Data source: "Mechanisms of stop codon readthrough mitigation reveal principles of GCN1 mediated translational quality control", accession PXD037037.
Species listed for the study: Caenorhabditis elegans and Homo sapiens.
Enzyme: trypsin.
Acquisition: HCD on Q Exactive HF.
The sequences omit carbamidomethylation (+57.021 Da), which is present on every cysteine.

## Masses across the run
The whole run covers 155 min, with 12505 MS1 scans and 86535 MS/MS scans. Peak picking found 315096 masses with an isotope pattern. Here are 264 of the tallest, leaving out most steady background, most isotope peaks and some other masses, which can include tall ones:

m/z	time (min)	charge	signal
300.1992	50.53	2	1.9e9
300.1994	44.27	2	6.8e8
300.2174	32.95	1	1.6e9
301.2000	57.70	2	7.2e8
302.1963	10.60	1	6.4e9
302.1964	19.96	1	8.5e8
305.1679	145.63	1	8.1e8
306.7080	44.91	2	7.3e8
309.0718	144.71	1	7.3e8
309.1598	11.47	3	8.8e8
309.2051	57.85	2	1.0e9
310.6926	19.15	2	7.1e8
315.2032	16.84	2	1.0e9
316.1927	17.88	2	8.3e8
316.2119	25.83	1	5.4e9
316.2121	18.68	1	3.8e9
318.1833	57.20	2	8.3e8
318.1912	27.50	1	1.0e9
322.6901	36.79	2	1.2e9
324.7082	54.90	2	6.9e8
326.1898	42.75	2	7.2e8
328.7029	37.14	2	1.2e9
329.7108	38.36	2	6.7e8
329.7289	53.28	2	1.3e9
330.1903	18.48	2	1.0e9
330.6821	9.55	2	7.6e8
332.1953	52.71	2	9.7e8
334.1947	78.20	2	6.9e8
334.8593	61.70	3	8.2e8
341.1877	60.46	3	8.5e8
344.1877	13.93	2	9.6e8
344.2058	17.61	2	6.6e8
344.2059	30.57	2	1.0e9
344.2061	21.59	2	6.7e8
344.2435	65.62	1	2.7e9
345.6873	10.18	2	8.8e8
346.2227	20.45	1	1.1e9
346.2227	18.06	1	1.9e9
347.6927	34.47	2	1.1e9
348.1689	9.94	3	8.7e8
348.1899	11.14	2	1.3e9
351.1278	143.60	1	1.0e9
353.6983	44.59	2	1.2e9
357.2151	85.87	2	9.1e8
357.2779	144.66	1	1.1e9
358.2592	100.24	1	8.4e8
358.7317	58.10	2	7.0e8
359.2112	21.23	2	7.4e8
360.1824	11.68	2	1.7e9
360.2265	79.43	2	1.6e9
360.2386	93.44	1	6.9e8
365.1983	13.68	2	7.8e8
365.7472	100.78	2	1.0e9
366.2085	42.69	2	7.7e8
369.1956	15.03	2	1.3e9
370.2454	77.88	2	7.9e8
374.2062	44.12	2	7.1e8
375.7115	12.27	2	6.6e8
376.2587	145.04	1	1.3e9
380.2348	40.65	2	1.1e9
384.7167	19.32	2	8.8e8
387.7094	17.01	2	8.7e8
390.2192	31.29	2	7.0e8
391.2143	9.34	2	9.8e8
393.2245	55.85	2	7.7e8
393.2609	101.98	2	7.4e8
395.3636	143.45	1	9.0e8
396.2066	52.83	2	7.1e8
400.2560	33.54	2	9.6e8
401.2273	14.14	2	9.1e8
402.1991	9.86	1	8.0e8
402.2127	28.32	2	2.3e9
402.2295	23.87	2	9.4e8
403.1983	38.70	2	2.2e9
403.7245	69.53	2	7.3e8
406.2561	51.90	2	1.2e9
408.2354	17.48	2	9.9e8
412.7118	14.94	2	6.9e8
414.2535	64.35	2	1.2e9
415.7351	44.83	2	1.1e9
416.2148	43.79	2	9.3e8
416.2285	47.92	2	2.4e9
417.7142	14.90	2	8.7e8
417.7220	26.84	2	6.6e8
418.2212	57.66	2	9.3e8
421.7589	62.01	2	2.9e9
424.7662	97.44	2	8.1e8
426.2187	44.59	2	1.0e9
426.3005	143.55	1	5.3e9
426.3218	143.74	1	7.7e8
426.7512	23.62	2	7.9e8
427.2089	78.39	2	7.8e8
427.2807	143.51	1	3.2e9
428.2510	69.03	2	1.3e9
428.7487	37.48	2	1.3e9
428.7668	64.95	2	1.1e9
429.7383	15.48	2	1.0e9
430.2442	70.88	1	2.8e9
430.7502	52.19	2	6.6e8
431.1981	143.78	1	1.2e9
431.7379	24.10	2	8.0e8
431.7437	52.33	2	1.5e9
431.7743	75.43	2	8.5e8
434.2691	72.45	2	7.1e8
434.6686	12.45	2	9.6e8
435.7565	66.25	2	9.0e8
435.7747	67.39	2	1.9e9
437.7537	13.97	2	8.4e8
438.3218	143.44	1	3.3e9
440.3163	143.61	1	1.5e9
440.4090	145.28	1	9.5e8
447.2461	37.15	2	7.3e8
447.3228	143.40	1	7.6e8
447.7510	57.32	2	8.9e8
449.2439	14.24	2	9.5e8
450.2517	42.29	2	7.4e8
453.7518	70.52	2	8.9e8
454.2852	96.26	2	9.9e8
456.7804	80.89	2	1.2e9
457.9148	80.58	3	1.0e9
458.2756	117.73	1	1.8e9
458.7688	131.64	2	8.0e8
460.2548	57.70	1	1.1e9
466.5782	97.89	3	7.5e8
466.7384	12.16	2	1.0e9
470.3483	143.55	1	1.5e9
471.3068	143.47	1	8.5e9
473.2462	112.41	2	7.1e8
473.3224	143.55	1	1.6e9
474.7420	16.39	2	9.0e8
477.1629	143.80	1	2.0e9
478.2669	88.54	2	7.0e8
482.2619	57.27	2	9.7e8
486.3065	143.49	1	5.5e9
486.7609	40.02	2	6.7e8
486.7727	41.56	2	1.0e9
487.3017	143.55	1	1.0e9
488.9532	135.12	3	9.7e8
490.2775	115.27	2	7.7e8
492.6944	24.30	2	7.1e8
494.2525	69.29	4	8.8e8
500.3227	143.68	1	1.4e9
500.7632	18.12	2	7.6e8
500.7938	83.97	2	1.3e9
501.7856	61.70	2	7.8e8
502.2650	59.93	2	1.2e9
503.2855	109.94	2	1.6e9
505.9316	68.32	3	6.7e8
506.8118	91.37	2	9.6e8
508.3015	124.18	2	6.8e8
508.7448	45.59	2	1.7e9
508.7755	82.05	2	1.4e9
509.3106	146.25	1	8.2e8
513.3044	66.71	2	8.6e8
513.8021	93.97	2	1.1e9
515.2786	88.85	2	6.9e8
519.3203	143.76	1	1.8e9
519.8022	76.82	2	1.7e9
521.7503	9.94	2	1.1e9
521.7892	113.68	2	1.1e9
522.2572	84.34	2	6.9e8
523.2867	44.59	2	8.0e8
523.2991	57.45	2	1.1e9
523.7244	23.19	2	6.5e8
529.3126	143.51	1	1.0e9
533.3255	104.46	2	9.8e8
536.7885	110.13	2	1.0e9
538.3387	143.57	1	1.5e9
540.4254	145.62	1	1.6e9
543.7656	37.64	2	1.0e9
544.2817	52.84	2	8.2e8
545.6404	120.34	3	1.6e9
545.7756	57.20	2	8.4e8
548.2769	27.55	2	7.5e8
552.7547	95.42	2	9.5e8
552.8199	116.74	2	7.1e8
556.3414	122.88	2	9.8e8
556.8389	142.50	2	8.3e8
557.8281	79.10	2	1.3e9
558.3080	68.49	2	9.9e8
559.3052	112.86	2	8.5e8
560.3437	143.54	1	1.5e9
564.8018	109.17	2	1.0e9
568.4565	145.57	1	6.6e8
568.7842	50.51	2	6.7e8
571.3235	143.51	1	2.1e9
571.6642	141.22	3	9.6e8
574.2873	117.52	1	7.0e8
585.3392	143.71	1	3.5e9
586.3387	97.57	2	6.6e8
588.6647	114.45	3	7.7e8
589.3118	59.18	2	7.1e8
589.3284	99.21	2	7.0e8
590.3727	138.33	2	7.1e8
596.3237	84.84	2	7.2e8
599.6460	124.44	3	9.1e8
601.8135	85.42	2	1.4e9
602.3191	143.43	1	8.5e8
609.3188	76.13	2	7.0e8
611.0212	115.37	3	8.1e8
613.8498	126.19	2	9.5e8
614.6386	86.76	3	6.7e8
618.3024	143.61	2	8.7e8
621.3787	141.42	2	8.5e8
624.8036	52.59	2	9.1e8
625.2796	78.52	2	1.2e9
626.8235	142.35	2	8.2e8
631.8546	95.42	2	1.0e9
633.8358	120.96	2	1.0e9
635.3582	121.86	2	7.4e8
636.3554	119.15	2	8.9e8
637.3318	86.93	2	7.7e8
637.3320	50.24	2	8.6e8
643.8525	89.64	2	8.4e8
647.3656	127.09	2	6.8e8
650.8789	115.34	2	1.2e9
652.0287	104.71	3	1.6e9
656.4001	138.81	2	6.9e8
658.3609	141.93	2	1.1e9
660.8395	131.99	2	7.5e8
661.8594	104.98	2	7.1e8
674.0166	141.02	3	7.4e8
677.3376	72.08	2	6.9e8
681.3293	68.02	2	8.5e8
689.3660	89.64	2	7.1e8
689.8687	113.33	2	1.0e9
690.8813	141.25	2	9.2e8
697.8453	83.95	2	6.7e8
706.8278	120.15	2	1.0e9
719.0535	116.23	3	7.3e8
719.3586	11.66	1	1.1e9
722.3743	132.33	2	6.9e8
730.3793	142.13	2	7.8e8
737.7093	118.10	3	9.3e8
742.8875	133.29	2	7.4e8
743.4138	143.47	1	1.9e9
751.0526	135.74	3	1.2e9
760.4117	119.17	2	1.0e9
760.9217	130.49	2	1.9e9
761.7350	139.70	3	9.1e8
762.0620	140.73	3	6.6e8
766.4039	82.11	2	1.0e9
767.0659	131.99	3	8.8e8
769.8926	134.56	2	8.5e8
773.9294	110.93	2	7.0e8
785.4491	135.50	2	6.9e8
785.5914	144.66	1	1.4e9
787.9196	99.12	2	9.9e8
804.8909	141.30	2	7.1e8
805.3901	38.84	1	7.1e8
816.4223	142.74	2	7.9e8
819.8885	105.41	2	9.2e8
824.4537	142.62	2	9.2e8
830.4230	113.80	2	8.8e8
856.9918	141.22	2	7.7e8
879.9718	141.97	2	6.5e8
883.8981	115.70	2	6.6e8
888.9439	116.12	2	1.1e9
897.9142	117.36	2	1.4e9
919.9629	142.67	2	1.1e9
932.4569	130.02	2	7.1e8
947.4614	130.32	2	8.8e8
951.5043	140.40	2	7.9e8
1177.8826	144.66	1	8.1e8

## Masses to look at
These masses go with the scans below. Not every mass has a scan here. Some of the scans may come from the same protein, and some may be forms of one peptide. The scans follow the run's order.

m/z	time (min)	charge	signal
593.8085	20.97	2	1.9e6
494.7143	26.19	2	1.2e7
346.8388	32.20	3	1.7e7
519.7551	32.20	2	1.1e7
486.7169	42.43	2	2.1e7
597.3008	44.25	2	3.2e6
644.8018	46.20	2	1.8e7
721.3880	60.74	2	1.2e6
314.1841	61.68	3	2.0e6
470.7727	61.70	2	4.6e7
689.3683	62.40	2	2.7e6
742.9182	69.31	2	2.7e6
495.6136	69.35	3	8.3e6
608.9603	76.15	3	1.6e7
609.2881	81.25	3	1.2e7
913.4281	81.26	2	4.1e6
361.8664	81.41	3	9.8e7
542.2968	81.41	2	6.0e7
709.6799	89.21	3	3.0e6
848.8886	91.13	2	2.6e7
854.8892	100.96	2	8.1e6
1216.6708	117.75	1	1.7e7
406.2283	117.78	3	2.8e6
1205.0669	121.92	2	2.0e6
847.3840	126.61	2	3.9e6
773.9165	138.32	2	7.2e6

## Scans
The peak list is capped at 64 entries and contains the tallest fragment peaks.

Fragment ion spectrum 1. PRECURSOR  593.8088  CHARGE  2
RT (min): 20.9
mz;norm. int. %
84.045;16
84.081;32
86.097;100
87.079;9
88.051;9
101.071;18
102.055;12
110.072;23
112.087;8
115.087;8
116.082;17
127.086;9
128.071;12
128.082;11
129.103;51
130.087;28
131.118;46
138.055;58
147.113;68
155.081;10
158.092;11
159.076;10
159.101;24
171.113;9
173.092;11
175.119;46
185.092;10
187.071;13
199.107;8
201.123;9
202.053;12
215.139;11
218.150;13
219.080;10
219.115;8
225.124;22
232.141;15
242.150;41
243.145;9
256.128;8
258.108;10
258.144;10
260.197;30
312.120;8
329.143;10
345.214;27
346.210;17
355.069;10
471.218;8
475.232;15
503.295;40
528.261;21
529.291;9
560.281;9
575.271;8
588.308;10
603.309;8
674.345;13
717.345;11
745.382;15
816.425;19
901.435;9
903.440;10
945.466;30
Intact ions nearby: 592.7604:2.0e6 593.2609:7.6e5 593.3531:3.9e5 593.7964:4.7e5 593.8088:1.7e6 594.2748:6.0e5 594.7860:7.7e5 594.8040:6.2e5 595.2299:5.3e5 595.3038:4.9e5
Candidates: {"LQEAAAQEAQK": 0.99}
Fragment ions: y1 = 147.113, y3 = 346.210, y5 = 603.309, y6 = 674.345, y7 = 745.382, y8 = 816.425, y9 = 945.466, b2 = 242.150, y1-H2O = 129.103, y1-NH3 = 130.087, y2-NH3 = 258.144, y10-H2O^2 = 528.261, b2-NH3 = 225.124, QEA internal = 329.143, imm E-H2O = 84.045, imm K-NH3 = 84.081, imm L/I = 86.097, imm Q = 101.071, imm E = 102.055

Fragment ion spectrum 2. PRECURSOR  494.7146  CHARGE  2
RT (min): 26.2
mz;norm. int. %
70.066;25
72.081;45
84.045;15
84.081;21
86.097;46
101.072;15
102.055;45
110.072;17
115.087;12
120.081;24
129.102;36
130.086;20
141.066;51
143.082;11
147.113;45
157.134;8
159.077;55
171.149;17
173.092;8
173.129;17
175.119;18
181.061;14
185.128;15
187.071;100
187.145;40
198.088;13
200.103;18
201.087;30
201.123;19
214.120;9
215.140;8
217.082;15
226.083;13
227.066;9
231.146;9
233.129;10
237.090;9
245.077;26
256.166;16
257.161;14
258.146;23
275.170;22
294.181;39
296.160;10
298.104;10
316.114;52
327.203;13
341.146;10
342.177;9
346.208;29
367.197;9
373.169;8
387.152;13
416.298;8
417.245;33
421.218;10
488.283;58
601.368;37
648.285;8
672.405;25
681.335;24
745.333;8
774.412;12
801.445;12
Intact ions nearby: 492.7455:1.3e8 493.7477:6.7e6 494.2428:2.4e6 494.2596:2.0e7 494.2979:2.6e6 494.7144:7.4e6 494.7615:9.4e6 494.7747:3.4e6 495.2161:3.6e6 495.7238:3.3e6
Candidates: {"QDPYYM[Oxidation]R": 0.90}
Fragment ions: y1 = 175.119, y4 = 648.285, y5 = 745.333, y5^2 = 373.169, b3 = 341.146, y3-CH4SO = 421.218, y5-CH4SO = 681.335, b2-H2O = 226.083, b2-NH3 = 227.066, a1 = 101.072, imm P = 70.066, imm Q-NH3 = 84.045

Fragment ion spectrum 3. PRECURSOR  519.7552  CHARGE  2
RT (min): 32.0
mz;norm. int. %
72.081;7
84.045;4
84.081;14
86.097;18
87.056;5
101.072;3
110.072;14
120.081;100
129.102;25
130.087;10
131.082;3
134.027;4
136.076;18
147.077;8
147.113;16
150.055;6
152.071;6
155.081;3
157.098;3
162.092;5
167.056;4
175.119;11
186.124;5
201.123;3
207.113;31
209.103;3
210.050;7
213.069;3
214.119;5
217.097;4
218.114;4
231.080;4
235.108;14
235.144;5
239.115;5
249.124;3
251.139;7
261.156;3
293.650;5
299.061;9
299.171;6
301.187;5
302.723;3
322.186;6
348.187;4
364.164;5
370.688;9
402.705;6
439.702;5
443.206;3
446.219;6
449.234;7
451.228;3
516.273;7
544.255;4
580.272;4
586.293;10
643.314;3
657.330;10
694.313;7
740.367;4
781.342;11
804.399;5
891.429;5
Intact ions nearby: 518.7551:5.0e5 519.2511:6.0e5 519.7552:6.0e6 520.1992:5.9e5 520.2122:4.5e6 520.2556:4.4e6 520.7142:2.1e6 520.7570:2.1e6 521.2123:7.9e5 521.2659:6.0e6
Candidates: {"FSFAHTSNK": 0.99}
Fragment ions: y1 = 147.113, y2 = 261.156, y3 = 348.187, y4 = 449.234, y5 = 586.293, y5^2 = 293.650, y6 = 657.330, y7 = 804.399, y7^2 = 402.705, y8 = 891.429, y8^2 = 446.219, b2 = 235.108, y1-H2O = 129.102, y1-NH3 = 130.087, b2-H2O = 217.097, b3-H2O = 364.164, a2 = 207.113, AH internal = 209.103, HT internal = 239.115, SFAH internal = 443.206, imm K-NH3 = 84.081, imm N = 87.056, imm H = 110.072, imm F = 120.081

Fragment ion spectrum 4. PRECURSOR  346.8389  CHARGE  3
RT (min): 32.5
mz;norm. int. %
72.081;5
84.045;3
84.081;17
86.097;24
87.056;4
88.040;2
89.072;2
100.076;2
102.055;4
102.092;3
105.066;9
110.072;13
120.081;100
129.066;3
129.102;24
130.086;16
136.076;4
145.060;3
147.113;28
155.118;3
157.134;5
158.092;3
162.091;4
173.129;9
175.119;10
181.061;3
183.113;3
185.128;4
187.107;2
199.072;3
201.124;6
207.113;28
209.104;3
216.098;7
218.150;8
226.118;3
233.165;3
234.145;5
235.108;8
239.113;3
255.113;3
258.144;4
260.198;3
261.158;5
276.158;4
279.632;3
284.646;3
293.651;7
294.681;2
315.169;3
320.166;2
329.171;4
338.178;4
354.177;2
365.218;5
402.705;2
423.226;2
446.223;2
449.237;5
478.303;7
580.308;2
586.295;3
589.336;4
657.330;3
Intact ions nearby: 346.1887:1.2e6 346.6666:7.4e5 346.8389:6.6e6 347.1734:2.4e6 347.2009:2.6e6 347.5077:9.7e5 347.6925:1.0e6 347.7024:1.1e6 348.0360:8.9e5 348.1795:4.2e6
The same neutral mass as scan 3, at another charge and at about the same time. Recurring here: that scan's y1, y2, y4, y5, y5^2, y6, y7^2 and y8^2.
Candidates: {"FSFAHTSNK": 0.99}
Fragment ions: y1 = 147.113, y2 = 261.158, y4 = 449.237, y5 = 586.295, y5^2 = 293.651, y6 = 657.330, y6^2 = 329.171, y7^2 = 402.705, y8^2 = 446.223, b2 = 235.108, y1-H2O = 129.102, y1-NH3 = 130.086, y5-H2O^2 = 284.646, y6-H2O^2 = 320.166, a2 = 207.113, a3 = 354.177, AH internal = 209.104, HT internal = 239.113, imm K-NH3 = 84.081, imm N = 87.056, imm H = 110.072, imm F = 120.081

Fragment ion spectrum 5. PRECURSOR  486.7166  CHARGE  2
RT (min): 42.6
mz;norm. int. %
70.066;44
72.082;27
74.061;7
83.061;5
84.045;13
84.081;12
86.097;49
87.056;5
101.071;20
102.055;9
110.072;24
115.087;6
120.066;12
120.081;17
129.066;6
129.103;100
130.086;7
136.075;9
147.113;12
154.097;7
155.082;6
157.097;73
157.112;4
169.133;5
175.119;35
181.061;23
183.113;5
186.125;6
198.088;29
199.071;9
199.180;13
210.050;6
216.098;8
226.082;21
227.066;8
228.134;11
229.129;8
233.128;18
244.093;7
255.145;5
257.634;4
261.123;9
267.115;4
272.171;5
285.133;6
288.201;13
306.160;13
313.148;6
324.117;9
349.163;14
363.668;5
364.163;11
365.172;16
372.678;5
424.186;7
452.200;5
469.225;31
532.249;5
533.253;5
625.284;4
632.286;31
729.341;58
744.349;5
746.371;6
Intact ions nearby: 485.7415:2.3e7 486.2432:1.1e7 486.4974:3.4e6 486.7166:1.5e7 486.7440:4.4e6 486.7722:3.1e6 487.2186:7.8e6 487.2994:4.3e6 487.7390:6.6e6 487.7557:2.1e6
Relative to scan 2, this peptide measures about 16.00 Da lighter. Shared peaks include that scan's y1. Moved by the same mass, divided by the ion's charge: scan 2's y4 to 632.286, y5 to 729.341, y5^2 to 365.172.
Candidates: {"QDPYYMR": 0.99}
Fragment ions: y1 = 175.119, y2 = 306.160, y3 = 469.225, y4 = 632.286, y5 = 729.341, y5^2 = 365.172, b2 = 244.093, y3-NH3 = 452.200, b2-H2O = 226.082, b2-NH3 = 227.066, b3-NH3 = 324.117, a1 = 101.071, a2 = 216.098, a3 = 313.148, PYY internal = 424.186, imm P = 70.066, imm Q-NH3 = 84.045, imm Y = 136.075

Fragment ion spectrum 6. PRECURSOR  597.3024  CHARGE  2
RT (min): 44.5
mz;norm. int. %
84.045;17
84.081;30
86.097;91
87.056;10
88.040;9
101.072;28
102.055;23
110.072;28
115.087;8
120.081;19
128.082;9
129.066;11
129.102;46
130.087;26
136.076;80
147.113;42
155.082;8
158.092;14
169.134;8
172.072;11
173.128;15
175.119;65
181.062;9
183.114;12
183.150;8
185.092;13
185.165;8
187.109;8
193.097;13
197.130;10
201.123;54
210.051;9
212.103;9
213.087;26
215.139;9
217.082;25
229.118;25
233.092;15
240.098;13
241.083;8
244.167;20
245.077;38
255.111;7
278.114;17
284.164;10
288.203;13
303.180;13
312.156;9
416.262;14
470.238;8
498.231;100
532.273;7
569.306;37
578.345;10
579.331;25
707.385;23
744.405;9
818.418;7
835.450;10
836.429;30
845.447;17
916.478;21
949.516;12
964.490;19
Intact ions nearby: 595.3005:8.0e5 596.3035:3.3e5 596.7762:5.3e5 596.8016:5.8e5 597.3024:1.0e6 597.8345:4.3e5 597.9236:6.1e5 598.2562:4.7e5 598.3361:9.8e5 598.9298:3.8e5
Candidates: {"YNATNNELVR": 0.90}
Fragment ions: y1 = 175.119, y6 = 744.405, y7 = 845.447, y8 = 916.478, b2 = 278.114, y1-NH3 = 158.092, imm E-H2O = 84.045, imm L/I = 86.097, imm N = 87.056, imm E = 102.055, imm Y = 136.076

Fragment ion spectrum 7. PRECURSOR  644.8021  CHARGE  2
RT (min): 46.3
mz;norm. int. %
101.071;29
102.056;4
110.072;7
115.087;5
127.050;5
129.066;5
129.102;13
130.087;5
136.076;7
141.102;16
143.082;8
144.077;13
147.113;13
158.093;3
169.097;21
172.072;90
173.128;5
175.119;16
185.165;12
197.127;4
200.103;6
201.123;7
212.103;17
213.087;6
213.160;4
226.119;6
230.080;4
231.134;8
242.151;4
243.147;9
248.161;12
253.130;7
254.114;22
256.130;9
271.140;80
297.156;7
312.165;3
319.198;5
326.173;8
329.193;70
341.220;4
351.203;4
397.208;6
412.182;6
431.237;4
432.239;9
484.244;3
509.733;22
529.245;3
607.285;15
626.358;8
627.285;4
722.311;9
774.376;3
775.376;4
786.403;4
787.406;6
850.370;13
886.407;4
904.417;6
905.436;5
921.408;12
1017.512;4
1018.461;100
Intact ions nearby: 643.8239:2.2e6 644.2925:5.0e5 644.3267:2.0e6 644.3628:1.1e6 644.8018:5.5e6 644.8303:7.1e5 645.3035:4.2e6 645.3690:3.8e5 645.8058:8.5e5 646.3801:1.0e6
Candidates: {"NGVPAQDYDGPR": 0.99}
Fragment ions: y1 = 175.119, y3 = 329.193, y5 = 607.285, y6 = 722.311, y7 = 850.370, y8 = 921.408, y9 = 1018.461, y9^2 = 509.733, b2 = 172.072, b3 = 271.140, y1-NH3 = 158.093, y3-NH3 = 312.165, b3-H2O = 253.130, b3-NH3 = 254.114, a2 = 144.077, a3 = 243.147, PA-CO internal = 141.102, PA internal = 169.097, VP internal = 197.127, AQ internal = 200.103, PAQ internal = 297.156, PAQD internal = 412.182, imm Q = 101.071, imm Y = 136.076

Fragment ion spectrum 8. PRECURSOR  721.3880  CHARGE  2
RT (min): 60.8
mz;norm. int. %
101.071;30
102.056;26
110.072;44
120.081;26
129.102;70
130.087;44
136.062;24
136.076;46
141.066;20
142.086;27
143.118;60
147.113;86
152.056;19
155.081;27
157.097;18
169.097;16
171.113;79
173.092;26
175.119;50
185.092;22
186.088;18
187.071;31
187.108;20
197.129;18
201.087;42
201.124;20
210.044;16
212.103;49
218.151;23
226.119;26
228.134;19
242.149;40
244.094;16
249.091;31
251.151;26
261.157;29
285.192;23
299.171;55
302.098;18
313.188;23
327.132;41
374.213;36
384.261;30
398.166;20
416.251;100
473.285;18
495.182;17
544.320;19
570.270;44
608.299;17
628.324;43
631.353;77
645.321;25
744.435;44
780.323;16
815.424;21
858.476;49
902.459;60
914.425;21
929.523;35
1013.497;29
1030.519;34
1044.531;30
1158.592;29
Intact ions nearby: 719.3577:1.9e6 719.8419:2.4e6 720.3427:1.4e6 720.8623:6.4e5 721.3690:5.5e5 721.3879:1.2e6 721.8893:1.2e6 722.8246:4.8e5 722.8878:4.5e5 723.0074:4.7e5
Candidates: {"VAAGIQSAVNDPTAK": 0.99}
Fragment ions: y1 = 147.113, y2 = 218.151, y4 = 416.251, y6 = 645.321, y8 = 815.424, y9 = 902.459, y10 = 1030.519, b2 = 171.113, b3 = 242.149, b4 = 299.171, y1-H2O = 129.102, y1-NH3 = 130.087, y2-NH3 = 201.124, y10-NH3 = 1013.497, a2 = 143.118, AAGI internal = 313.188, NDP internal = 327.132, imm Q = 101.071

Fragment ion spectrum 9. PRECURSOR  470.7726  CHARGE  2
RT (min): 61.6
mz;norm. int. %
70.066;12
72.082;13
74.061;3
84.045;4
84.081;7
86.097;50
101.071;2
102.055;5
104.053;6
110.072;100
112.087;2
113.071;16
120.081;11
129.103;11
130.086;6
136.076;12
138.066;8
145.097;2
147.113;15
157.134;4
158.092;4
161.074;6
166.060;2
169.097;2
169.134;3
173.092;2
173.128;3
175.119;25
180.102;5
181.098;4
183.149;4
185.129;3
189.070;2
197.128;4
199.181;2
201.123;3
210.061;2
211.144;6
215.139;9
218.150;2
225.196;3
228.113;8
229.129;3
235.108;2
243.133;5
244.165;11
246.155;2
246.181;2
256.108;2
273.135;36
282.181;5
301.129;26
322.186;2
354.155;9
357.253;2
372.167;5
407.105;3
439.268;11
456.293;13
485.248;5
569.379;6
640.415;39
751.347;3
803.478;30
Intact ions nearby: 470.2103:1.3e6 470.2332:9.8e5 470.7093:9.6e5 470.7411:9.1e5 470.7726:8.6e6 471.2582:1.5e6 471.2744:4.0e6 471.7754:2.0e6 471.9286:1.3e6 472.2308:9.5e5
Candidates: {"HYALPLAR": 0.99}
Fragment ions: y1 = 175.119, y2 = 246.155, y4 = 456.293, y5 = 569.379, y6 = 640.415, y7 = 803.478, b2 = 301.129, b3 = 372.167, b4 = 485.248, b4^2 = 243.133, y1-NH3 = 158.092, y2-NH3 = 229.129, y4-NH3 = 439.268, b3-H2O = 354.155, a2 = 273.135, AL-CO internal = 157.134, LP-CO internal = 183.149, AL internal = 185.129, LP internal = 211.144, YA internal = 235.108, ALP internal = 282.181, imm P = 70.066, imm L/I = 86.097, imm H = 110.072, imm R-NH3 = 112.087, imm Y = 136.076

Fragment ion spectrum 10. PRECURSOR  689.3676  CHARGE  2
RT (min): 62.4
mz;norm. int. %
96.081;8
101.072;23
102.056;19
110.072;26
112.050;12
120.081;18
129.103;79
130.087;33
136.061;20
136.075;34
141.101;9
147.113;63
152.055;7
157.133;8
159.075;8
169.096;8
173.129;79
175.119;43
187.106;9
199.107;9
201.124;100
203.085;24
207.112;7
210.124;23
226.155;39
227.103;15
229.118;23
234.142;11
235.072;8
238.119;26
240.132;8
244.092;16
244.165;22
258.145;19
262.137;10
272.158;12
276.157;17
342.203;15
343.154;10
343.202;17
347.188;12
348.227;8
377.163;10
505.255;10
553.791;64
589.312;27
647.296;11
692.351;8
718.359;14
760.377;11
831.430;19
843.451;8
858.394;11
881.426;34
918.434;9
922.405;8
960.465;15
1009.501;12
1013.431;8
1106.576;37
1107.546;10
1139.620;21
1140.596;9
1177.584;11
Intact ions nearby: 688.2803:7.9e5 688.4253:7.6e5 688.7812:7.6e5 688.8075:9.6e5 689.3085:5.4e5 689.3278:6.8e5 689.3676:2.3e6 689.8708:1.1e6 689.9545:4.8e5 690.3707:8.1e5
Candidates: {"SLAPKYEELAEK": 0.99}
Fragment ions: y1 = 147.113, y2 = 276.157, y3 = 347.188, y5 = 589.312, y6 = 718.359, y7 = 881.426, y8 = 1009.501, y8^2 = 505.255, y9 = 1106.576, y9^2 = 553.791, b2 = 201.124, b3 = 272.158, y1-H2O = 129.103, y1-NH3 = 130.087, y2-H2O = 258.145, a2 = 173.129, a3 = 244.165, AP-CO internal = 141.101, AP internal = 169.096, PK internal = 226.155, imm E = 102.056, imm Y = 136.075

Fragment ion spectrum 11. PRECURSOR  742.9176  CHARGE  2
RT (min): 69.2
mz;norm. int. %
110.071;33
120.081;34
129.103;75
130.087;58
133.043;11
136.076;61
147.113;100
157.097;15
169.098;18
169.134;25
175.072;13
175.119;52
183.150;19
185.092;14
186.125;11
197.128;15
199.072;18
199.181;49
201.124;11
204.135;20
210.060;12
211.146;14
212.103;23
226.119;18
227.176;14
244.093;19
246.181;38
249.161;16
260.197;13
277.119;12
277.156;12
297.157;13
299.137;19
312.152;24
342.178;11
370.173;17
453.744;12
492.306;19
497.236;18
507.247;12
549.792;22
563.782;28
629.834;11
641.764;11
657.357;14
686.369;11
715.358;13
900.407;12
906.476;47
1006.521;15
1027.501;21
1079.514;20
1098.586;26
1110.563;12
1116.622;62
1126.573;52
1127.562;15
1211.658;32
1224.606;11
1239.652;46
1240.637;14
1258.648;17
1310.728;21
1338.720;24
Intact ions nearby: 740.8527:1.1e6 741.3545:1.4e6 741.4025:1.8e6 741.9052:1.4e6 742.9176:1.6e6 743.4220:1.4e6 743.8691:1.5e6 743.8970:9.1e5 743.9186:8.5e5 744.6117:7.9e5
Candidates: {"LICDGRPASGVLVK": 0.98}
Fragment ions: y1 = 147.113, y2 = 246.181, y10^2 = 492.306, y12 = 1258.648, y12^2 = 629.834, y13^2 = 686.369, b2 = 227.176, b6 = 715.358, b10 = 1027.501, b11 = 1126.573, b11^2 = 563.782, b12 = 1239.652, b13 = 1338.720, y1-H2O = 129.103, y1-NH3 = 130.087, y12-H2O = 1240.637, a2 = 199.181, a12 = 1211.658, a13 = 1310.728, imm C(cam) = 133.043

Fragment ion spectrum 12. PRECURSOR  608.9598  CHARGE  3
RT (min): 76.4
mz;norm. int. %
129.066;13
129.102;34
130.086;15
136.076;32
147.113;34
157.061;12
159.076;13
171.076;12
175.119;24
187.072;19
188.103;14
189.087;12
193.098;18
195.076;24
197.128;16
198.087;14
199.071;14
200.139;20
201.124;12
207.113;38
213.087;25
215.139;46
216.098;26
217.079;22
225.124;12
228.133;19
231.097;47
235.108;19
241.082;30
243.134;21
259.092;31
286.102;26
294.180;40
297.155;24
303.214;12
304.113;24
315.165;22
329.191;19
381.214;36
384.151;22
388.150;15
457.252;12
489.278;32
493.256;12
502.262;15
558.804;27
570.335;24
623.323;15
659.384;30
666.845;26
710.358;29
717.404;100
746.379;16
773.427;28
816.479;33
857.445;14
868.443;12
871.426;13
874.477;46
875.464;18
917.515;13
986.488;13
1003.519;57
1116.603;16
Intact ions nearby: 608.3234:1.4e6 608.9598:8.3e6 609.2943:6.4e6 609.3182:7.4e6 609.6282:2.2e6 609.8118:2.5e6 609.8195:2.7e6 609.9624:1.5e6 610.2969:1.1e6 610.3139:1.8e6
Candidates: {"EEFSSEIETNGLGERK": 0.99}
Fragment ions: y1 = 147.113, y2 = 303.214, y4 = 489.278, y6 = 659.384, y7 = 773.427, y8 = 874.477, y9 = 1003.519, y9^2 = 502.262, y10 = 1116.603, y10^2 = 558.804, y11^2 = 623.323, y12^2 = 666.845, y13^2 = 710.358, b2 = 259.092, y1-H2O = 129.102, y1-NH3 = 130.086, y8-NH3 = 857.445, y9-NH3 = 986.488, y9-H2O^2 = 493.256, b2-H2O = 241.082, b3-H2O = 388.150, a2 = 231.097, GLG internal = 228.133, SSE-H2O internal = 286.102, SSE internal = 304.113
Likely co-fragmented peptide: GENTVFLQGPR, 2+, precursor 609.32. Ions: y1 = 175.119, b2 = 187.072, y3 = 329.191, y4 = 457.252, y5 = 570.335, y6 = 717.404, y7 = 816.479, y8 = 917.515

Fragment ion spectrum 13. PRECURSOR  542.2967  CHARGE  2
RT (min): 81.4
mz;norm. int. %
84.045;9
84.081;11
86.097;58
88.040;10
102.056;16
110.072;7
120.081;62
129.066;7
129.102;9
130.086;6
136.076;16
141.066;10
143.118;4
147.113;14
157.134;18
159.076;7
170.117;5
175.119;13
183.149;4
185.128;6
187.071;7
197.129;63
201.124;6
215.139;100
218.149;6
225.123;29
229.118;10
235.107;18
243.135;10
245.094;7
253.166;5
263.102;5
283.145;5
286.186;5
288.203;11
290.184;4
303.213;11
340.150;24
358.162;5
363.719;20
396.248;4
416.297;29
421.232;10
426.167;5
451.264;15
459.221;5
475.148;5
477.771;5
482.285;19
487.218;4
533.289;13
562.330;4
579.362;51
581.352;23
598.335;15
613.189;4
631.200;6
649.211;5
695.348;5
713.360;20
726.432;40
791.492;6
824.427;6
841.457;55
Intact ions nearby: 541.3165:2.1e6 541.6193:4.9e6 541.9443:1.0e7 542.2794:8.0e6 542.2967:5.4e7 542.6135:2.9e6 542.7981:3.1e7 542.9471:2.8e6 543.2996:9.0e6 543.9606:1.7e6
Candidates: {"ELDFYLRK": 0.99}
Fragment ions: y1 = 147.113, y2 = 303.213, y3 = 416.297, y4 = 579.362, y4^2 = 290.184, y5 = 726.432, y5^2 = 363.719, y6 = 841.457, y6^2 = 421.232, y7^2 = 477.771, b2 = 243.135, b3 = 358.162, y1-H2O = 129.102, y1-NH3 = 130.086, y2-NH3 = 286.186, y4-NH3 = 562.330, y6-NH3 = 824.427, b2-H2O = 225.123, b3-H2O = 340.150, b4-H2O = 487.218, a1 = 102.056, a2 = 215.139, p-H2O^2 = 533.289, LD-CO internal = 201.124, LD internal = 229.118, DF-CO internal = 235.107, DF internal = 263.102, DFY internal = 426.167, imm E-H2O = 84.045, imm K-NH3 = 84.081, imm L/I = 86.097, imm D = 88.040, imm F = 120.081, imm Y = 136.076

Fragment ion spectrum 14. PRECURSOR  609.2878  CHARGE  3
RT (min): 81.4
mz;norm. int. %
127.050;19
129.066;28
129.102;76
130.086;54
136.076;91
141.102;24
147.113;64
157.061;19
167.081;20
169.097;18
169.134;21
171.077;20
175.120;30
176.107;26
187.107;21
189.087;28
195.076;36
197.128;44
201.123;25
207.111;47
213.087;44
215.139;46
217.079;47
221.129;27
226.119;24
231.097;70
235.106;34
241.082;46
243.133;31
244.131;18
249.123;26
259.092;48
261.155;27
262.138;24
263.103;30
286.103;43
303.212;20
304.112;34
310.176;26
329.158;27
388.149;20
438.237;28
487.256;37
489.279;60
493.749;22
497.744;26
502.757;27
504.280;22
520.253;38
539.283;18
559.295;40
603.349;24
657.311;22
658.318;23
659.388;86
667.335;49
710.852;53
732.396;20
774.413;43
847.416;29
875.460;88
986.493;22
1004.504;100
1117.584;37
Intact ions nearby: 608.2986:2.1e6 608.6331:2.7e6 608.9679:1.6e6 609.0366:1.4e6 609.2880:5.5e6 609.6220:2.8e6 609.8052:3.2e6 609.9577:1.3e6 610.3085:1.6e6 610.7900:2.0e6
Relative to scan 12, this peptide measures about 0.98 Da heavier. The peaks in common include scan 12's b2, y1, y2, y4 and y6. Moved by the same mass, divided by the ion's charge: scan 12's y7 to 774.413, y8 to 875.460, y9 to 1004.504, y9^2 to 502.757, y10 to 1117.584.
Candidates: {"EEFSSEIETN[Deamidated]GLGERK": 0.98}
Fragment ions: y1 = 147.113, y2 = 303.212, y4 = 489.279, y6 = 659.388, y7 = 774.413, y8 = 875.460, y8^2 = 438.237, y9 = 1004.504, y9^2 = 502.757, y10 = 1117.584, y10^2 = 559.295, y12^2 = 667.335, y13^2 = 710.852, b2 = 259.092, y1-H2O = 129.102, y1-NH3 = 130.086, y9-H2O = 986.493, y9-H2O^2 = 493.749, y12-H2O^2 = 658.318, b2-H2O = 241.082, b3-H2O = 388.149, a2 = 231.097, EI-CO internal = 215.139, FS internal = 235.106, EI internal = 243.133, SSE-H2O internal = 286.103, SSE internal = 304.112

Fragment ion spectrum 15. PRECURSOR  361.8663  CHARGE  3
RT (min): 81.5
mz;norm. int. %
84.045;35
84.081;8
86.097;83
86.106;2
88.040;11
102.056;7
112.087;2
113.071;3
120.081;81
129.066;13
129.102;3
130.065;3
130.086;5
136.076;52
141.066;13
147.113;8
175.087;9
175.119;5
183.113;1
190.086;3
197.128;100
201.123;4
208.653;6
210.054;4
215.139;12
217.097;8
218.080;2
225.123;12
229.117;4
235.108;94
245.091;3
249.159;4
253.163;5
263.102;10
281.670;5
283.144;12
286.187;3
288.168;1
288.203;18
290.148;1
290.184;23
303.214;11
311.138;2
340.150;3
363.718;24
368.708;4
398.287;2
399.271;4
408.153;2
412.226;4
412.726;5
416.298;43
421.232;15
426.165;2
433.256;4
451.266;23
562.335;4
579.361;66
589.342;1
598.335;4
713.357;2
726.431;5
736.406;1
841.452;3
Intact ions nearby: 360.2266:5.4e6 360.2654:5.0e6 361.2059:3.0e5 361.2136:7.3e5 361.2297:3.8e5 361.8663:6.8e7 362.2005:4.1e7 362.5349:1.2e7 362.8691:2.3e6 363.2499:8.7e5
The same neutral mass as scan 13, at another charge and at about the same time. Shared peaks include scan 13's y2, y3, y4, y4^2, y5, y5^2, y6 and y6^2.
Candidates: {"ELDFYLRK": 0.99}
Fragment ions: y1 = 147.113, y2 = 303.214, y3 = 416.298, y3^2 = 208.653, y4 = 579.361, y4^2 = 290.184, y5 = 726.431, y5^2 = 363.718, y6 = 841.452, y6^2 = 421.232, y1-H2O = 129.102, y1-NH3 = 130.086, y2-NH3 = 286.187, y3-H2O = 398.287, y3-NH3 = 399.271, y4-NH3 = 562.335, y4-NH3^2 = 281.670, y6-H2O^2 = 412.226, b2-H2O = 225.123, b3-H2O = 340.150, a1 = 102.056, a2 = 215.139, LD-CO internal = 201.123, LD internal = 229.117, DF-CO internal = 235.108, DF internal = 263.102, FY-CO internal = 283.144, FY internal = 311.138, DFY internal = 426.165, YLR internal = 433.256, imm E-H2O = 84.045, imm K-NH3 = 84.081, imm L/I = 86.097, imm D = 88.040, imm R-NH3 = 112.087, imm F = 120.081, imm Y = 136.076

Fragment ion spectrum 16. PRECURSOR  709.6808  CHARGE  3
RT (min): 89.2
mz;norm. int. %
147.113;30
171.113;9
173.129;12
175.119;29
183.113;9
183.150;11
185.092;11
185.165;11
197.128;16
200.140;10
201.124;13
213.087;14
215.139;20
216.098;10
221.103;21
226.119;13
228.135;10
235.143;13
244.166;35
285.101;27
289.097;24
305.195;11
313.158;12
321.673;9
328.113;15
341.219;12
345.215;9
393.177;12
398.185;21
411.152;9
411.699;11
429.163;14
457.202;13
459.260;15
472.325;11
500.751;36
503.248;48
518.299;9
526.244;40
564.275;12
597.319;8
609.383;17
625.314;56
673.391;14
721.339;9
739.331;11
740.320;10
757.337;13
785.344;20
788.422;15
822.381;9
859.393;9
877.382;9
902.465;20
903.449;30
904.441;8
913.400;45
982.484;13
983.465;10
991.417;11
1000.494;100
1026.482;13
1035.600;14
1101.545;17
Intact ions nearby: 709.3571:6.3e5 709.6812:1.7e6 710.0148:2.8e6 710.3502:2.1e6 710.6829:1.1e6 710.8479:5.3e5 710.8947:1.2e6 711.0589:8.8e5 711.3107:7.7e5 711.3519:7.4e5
Candidates: {"M[Oxidation]HIQVCQLTPDDTINTPK": 0.99}
Fragment ions: y1 = 147.113, y2 = 244.166, y3 = 345.215, y4 = 459.260, y6 = 673.391, y7 = 788.422, y8 = 903.449, y9 = 1000.494, y9^2 = 500.751, y10 = 1101.545, b2 = 285.101, b3 = 398.185, b4 = 526.244, b5 = 625.314, b5^2 = 313.158, b6 = 785.344, b6^2 = 393.177, b7 = 913.400, b7^2 = 457.202, b8 = 1026.482, b9^2 = 564.275, y9-H2O = 982.484, y9-NH3 = 983.465, b2-CH4SO = 221.103, a5 = 597.319, PD-CO internal = 185.092, LT-H2O internal = 197.128, QV-CO internal = 200.140, PD internal = 213.087, LT internal = 215.139, NT internal = 216.098, QV internal = 228.135, CQ internal = 289.097, PDD internal = 328.113, IQV internal = 341.219, TPDD internal = 429.163

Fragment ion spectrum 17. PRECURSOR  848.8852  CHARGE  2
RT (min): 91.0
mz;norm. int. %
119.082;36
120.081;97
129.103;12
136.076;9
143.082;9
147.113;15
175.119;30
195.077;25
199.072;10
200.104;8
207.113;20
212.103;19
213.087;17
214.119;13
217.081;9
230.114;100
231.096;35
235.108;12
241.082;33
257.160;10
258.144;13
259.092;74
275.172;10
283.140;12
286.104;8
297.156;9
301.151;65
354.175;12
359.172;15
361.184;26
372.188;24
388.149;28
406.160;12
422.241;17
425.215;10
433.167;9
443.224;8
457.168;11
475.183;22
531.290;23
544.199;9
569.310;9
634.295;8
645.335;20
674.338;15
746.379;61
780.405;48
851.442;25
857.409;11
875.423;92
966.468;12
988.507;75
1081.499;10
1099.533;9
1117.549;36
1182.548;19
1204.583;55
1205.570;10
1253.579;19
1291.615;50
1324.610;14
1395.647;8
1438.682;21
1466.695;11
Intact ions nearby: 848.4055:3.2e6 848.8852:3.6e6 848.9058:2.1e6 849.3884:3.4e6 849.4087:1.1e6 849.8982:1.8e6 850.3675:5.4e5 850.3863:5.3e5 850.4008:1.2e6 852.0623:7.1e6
Against scan 12, the neutral mass is about 128.10 Da lighter. The peaks in common include that scan's b2. Moved by the same mass: scan 12's y4 to 361.184 (y3 here), y6 to 531.290 (y5 here), y7 to 645.335 (y6 here), y8 to 746.379 (y7 here), y9 to 875.423 (y8 here).
Candidates: {"EEFSSEIETNGLGER": 0.99}
Fragment ions: y1 = 175.119, y3 = 361.184, y5 = 531.290, y6 = 645.335, y7 = 746.379, y8 = 875.423, y9 = 988.507, y10 = 1117.549, y11 = 1204.583, y12 = 1291.615, y13 = 1438.682, b2 = 259.092, b3 = 406.160, y8-H2O = 857.409, y10-H2O = 1099.533, b2-H2O = 241.082, b3-H2O = 388.149, b4-H2O = 475.183, a2 = 231.096, SE-H2O internal = 199.072, FS-CO internal = 207.113, SE internal = 217.081, FS internal = 235.108, imm F = 120.081

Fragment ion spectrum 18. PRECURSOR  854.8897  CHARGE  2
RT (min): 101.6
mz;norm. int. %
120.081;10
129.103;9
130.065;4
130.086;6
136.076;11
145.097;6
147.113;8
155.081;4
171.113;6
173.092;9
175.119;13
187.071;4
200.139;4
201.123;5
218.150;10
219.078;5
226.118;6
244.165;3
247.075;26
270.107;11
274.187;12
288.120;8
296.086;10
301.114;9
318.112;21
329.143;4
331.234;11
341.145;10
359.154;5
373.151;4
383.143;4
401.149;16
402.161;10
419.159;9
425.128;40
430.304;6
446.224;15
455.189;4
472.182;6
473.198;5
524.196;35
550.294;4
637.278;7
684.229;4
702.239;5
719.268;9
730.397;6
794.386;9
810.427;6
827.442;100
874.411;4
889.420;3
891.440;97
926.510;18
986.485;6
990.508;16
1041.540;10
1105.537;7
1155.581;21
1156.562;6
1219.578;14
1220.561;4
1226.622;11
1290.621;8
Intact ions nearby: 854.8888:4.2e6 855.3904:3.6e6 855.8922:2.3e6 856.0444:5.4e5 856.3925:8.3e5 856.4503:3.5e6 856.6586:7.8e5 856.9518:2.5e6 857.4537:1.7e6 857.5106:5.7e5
Candidates: {"MDATANDVPPM[Oxidation]FEVR": 0.99}
Fragment ions: y1 = 175.119, y2 = 274.187, y4 = 550.294, y6 = 794.386, y7 = 891.440, y7^2 = 446.224, y8 = 990.508, y9 = 1105.537, y10 = 1219.578, y11 = 1290.621, b2 = 247.075, b3 = 318.112, b4 = 419.159, b7 = 719.268, y7-CH4SO = 827.442, y7-NH3 = 874.411, y8-CH4SO = 926.510, y9-CH4SO = 1041.540, y10-CH4SO = 1155.581, y11-CH4SO = 1226.622, b4-H2O = 401.149, b5-H2O = 472.182, b7-NH3 = 702.239, a2 = 219.078, DAT-H2O internal = 270.107, DAT internal = 288.120, AND internal = 301.114, DATA internal = 359.154, TAND internal = 402.161, imm F = 120.081

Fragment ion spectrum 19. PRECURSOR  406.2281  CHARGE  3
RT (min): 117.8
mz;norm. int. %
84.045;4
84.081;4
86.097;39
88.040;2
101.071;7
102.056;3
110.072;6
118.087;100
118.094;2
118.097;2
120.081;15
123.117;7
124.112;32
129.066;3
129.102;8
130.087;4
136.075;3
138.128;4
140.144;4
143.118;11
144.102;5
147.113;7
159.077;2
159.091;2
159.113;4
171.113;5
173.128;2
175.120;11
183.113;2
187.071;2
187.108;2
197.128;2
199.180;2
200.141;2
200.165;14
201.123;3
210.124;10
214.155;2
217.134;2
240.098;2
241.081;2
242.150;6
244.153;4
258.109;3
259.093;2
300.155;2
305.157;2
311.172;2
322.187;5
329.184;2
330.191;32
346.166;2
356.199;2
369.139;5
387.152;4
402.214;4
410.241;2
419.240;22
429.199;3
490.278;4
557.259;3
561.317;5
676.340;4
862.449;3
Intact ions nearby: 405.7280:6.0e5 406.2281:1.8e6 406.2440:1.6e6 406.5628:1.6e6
Candidates: {"GAIISVDAAPFR": 0.99}
Fragment ions: y1 = 175.120, y2 = 322.187, y3 = 419.240, y3^2 = 210.124, y4 = 490.278, y5 = 561.317, y6 = 676.340, y8 = 862.449, b2 = 129.066, b3 = 242.150, y2-NH3 = 305.157, y3-NH3 = 402.214, a2 = 101.071, a3 = 214.155, DAA internal = 258.109, imm L/I = 86.097, imm D = 88.040, imm F = 120.081

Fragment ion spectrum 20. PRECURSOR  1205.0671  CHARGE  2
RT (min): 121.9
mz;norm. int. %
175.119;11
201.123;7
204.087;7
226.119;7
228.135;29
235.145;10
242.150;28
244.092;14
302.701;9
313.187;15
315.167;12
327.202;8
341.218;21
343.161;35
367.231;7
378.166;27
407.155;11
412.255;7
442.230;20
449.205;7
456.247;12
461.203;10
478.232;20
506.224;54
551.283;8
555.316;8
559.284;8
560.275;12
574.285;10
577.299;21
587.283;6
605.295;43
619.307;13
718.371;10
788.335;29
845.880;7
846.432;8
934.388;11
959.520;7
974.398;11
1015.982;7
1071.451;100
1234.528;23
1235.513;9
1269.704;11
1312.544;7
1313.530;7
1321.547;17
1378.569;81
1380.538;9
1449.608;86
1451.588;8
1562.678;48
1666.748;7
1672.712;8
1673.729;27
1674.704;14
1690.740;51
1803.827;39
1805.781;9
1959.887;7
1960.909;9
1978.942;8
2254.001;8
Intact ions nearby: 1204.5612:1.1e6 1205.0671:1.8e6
Candidates: {"VYDAGVIQ[Deamidated]LAGSYPGESRDCIH at M+1": 0.60}
Fragment ions: y15 = 1690.740, y15^2 = 845.880, y16 = 1803.827, y18 = 1959.887, y19^2 = 1015.982, b3 = 378.166, b4 = 449.205, b5 = 506.224, b6 = 605.295, b7 = 718.371, y15-H2O = 1672.712, y15-NH3 = 1673.729, b6-H2O = 587.283, a2 = 235.145, a5 = 478.232, a6 = 577.299, AGV internal = 228.135, LAG internal = 242.150, DAG internal = 244.092, AGVI internal = 341.218, DAGV internal = 343.161, YDAG internal = 407.155

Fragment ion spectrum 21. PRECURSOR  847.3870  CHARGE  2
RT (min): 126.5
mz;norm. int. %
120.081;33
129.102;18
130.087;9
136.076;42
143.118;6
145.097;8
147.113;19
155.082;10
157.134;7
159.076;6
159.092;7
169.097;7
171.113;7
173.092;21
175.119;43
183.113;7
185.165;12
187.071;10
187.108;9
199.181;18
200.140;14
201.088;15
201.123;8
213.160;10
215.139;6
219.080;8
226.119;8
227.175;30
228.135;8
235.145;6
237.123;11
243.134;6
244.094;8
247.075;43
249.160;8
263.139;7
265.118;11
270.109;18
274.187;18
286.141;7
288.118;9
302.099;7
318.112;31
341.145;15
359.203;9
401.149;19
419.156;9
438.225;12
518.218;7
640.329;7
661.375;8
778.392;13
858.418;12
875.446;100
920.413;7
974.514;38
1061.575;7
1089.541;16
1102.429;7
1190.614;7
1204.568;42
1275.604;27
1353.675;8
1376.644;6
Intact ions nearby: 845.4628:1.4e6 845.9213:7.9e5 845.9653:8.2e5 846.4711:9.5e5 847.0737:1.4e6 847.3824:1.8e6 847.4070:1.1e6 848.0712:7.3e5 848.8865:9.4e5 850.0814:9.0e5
Relative to scan 18, this peptide measures about 15.01 Da lighter. The peaks in common include scan 18's b2, b3, b4, y1 and y2. Shifted by that mass: scan 18's y10 to 1204.568, y11 to 1275.604.
Candidates: {"MDATAN[Deamidated]DVPPMFEVR": 0.99}
Fragment ions: y1 = 175.119, y2 = 274.187, y6 = 778.392, y7 = 875.446, y7^2 = 438.225, y8 = 974.514, y9 = 1089.541, y10 = 1204.568, y11 = 1275.604, y12 = 1376.644, b2 = 247.075, b3 = 318.112, b4 = 419.156, y7-NH3 = 858.418, b4-H2O = 401.149, a2 = 219.080, AT-CO internal = 145.097, AT-H2O internal = 155.082, DA-CO internal = 159.076, AT internal = 173.092, DA internal = 187.071, DAT-H2O internal = 270.109, DAT internal = 288.118, AN[Deamidated]D internal = 302.099, imm F = 120.081

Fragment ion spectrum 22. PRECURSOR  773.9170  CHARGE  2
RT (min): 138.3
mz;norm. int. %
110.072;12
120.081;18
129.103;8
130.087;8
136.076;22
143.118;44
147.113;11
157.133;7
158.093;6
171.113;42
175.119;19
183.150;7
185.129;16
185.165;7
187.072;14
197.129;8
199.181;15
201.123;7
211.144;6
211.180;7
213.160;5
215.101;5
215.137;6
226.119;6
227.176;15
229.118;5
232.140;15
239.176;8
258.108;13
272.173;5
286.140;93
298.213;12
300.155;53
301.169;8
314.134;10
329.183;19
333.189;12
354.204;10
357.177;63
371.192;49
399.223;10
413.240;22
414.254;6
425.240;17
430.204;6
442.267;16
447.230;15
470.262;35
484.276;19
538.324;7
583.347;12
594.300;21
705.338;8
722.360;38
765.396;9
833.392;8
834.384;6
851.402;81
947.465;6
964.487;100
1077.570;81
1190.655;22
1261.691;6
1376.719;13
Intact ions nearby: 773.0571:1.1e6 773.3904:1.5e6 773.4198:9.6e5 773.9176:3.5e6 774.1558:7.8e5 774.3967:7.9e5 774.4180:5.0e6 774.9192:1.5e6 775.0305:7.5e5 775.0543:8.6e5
Candidates: {"AVDALLIEQFNTGR": 0.99}
Fragment ions: y1 = 175.119, y2 = 232.140, y3 = 333.189, y4 = 447.230, y5 = 594.300, y6 = 722.360, y7 = 851.402, y8 = 964.487, y9 = 1077.570, y10 = 1190.655, y11 = 1261.691, y12 = 1376.719, b2 = 171.113, b3 = 286.140, b4 = 357.177, b5 = 470.262, b6 = 583.347, y1-NH3 = 158.093, y4-NH3 = 430.204, y6-NH3 = 705.338, y7-H2O = 833.392, y8-NH3 = 947.465, a2 = 143.118, a4 = 329.183, a5 = 442.267, p-NH3^2 = 765.396, AL-CO internal = 157.133, AL internal = 185.129, DA internal = 187.072, LL-CO internal = 199.181, LL internal = 227.176, EQ internal = 258.108, ALL internal = 298.213, DAL internal = 300.155, IEQ internal = 371.192, VDAL internal = 399.223, DALL internal = 413.240, LIEQ internal = 484.276, imm F = 120.081

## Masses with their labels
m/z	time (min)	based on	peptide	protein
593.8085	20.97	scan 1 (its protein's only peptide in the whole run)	LQEAAAQEAQK	smg-6 (rests on one peptide)
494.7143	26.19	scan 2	QDPYYM[Oxidation]R	nduf-9
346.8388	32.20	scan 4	FSFAHTSNK	pdi-3
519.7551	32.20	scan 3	FSFAHTSNK	pdi-3
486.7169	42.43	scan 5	QDPYYMR	nduf-9
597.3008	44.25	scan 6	YNATNNELVR	rps-8
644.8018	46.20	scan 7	NGVPAQDYDGPR	pdi-3
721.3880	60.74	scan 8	VAAGIQSAVNDPTAK	nduf-9
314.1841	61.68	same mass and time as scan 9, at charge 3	HYALPLAR	rps-8
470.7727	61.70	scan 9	HYALPLAR	rps-8
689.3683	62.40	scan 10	SLAPKYEELAEK	pdi-3
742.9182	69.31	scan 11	LICDGRPASGVLVK	ttr-6
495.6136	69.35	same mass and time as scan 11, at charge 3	LICDGRPASGVLVK	ttr-6
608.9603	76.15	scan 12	EEFSSEIETNGLGERK	pdi-3
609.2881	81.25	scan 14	EEFSSEIETN[Deamidated]GLGERK	pdi-3
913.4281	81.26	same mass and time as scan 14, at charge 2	EEFSSEIETN[Deamidated]GLGERK	pdi-3
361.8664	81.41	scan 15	ELDFYLRK	rps-8
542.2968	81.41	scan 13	ELDFYLRK	rps-8
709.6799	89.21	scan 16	M[Oxidation]HIQVCQLTPDDTINTPK	B0416.5
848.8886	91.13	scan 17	EEFSSEIETNGLGER	pdi-3
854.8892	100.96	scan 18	MDATANDVPPM[Oxidation]FEVR	pdi-3
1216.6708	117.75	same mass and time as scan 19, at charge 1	GAIISVDAAPFR	rps-8
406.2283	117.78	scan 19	GAIISVDAAPFR	rps-8
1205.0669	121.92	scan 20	VYDAGVIQ[Deamidated]LAGSYPGESRDCIH at M+1 (uncertain)	ttr-6, if the peptide is right
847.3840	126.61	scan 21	MDATAN[Deamidated]DVPPMFEVR	pdi-3
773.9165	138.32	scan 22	AVDALLIEQFNTGR	rps-8

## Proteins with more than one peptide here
- Scans 2, 5 and 8: 2 peptides of NADH dehydrogenase [ubiquinone] 1 alpha subcomplex subunit 9, mitochondrial (nduf-9, Q9N3H3). These scans cover residues 92-98 and 261-275 of its 431 residues.
- Scans 3, 4, 7, 10, 12, 14, 17, 18 and 21: 6 peptides of Protein disulfide-isomerase (pdi-3, G5ED07). These scans cover residues 103-114, 176-184, 294-309, 397-408 and 419-433 of its 488 residues.
- Scans 6, 9, 13, 15, 19 and 22: 5 peptides of Small ribosomal subunit protein eS8 (rps-8, P48156). These scans cover residues 83-92, 99-110, 116-123, 157-170 and 194-201 of its 208 residues.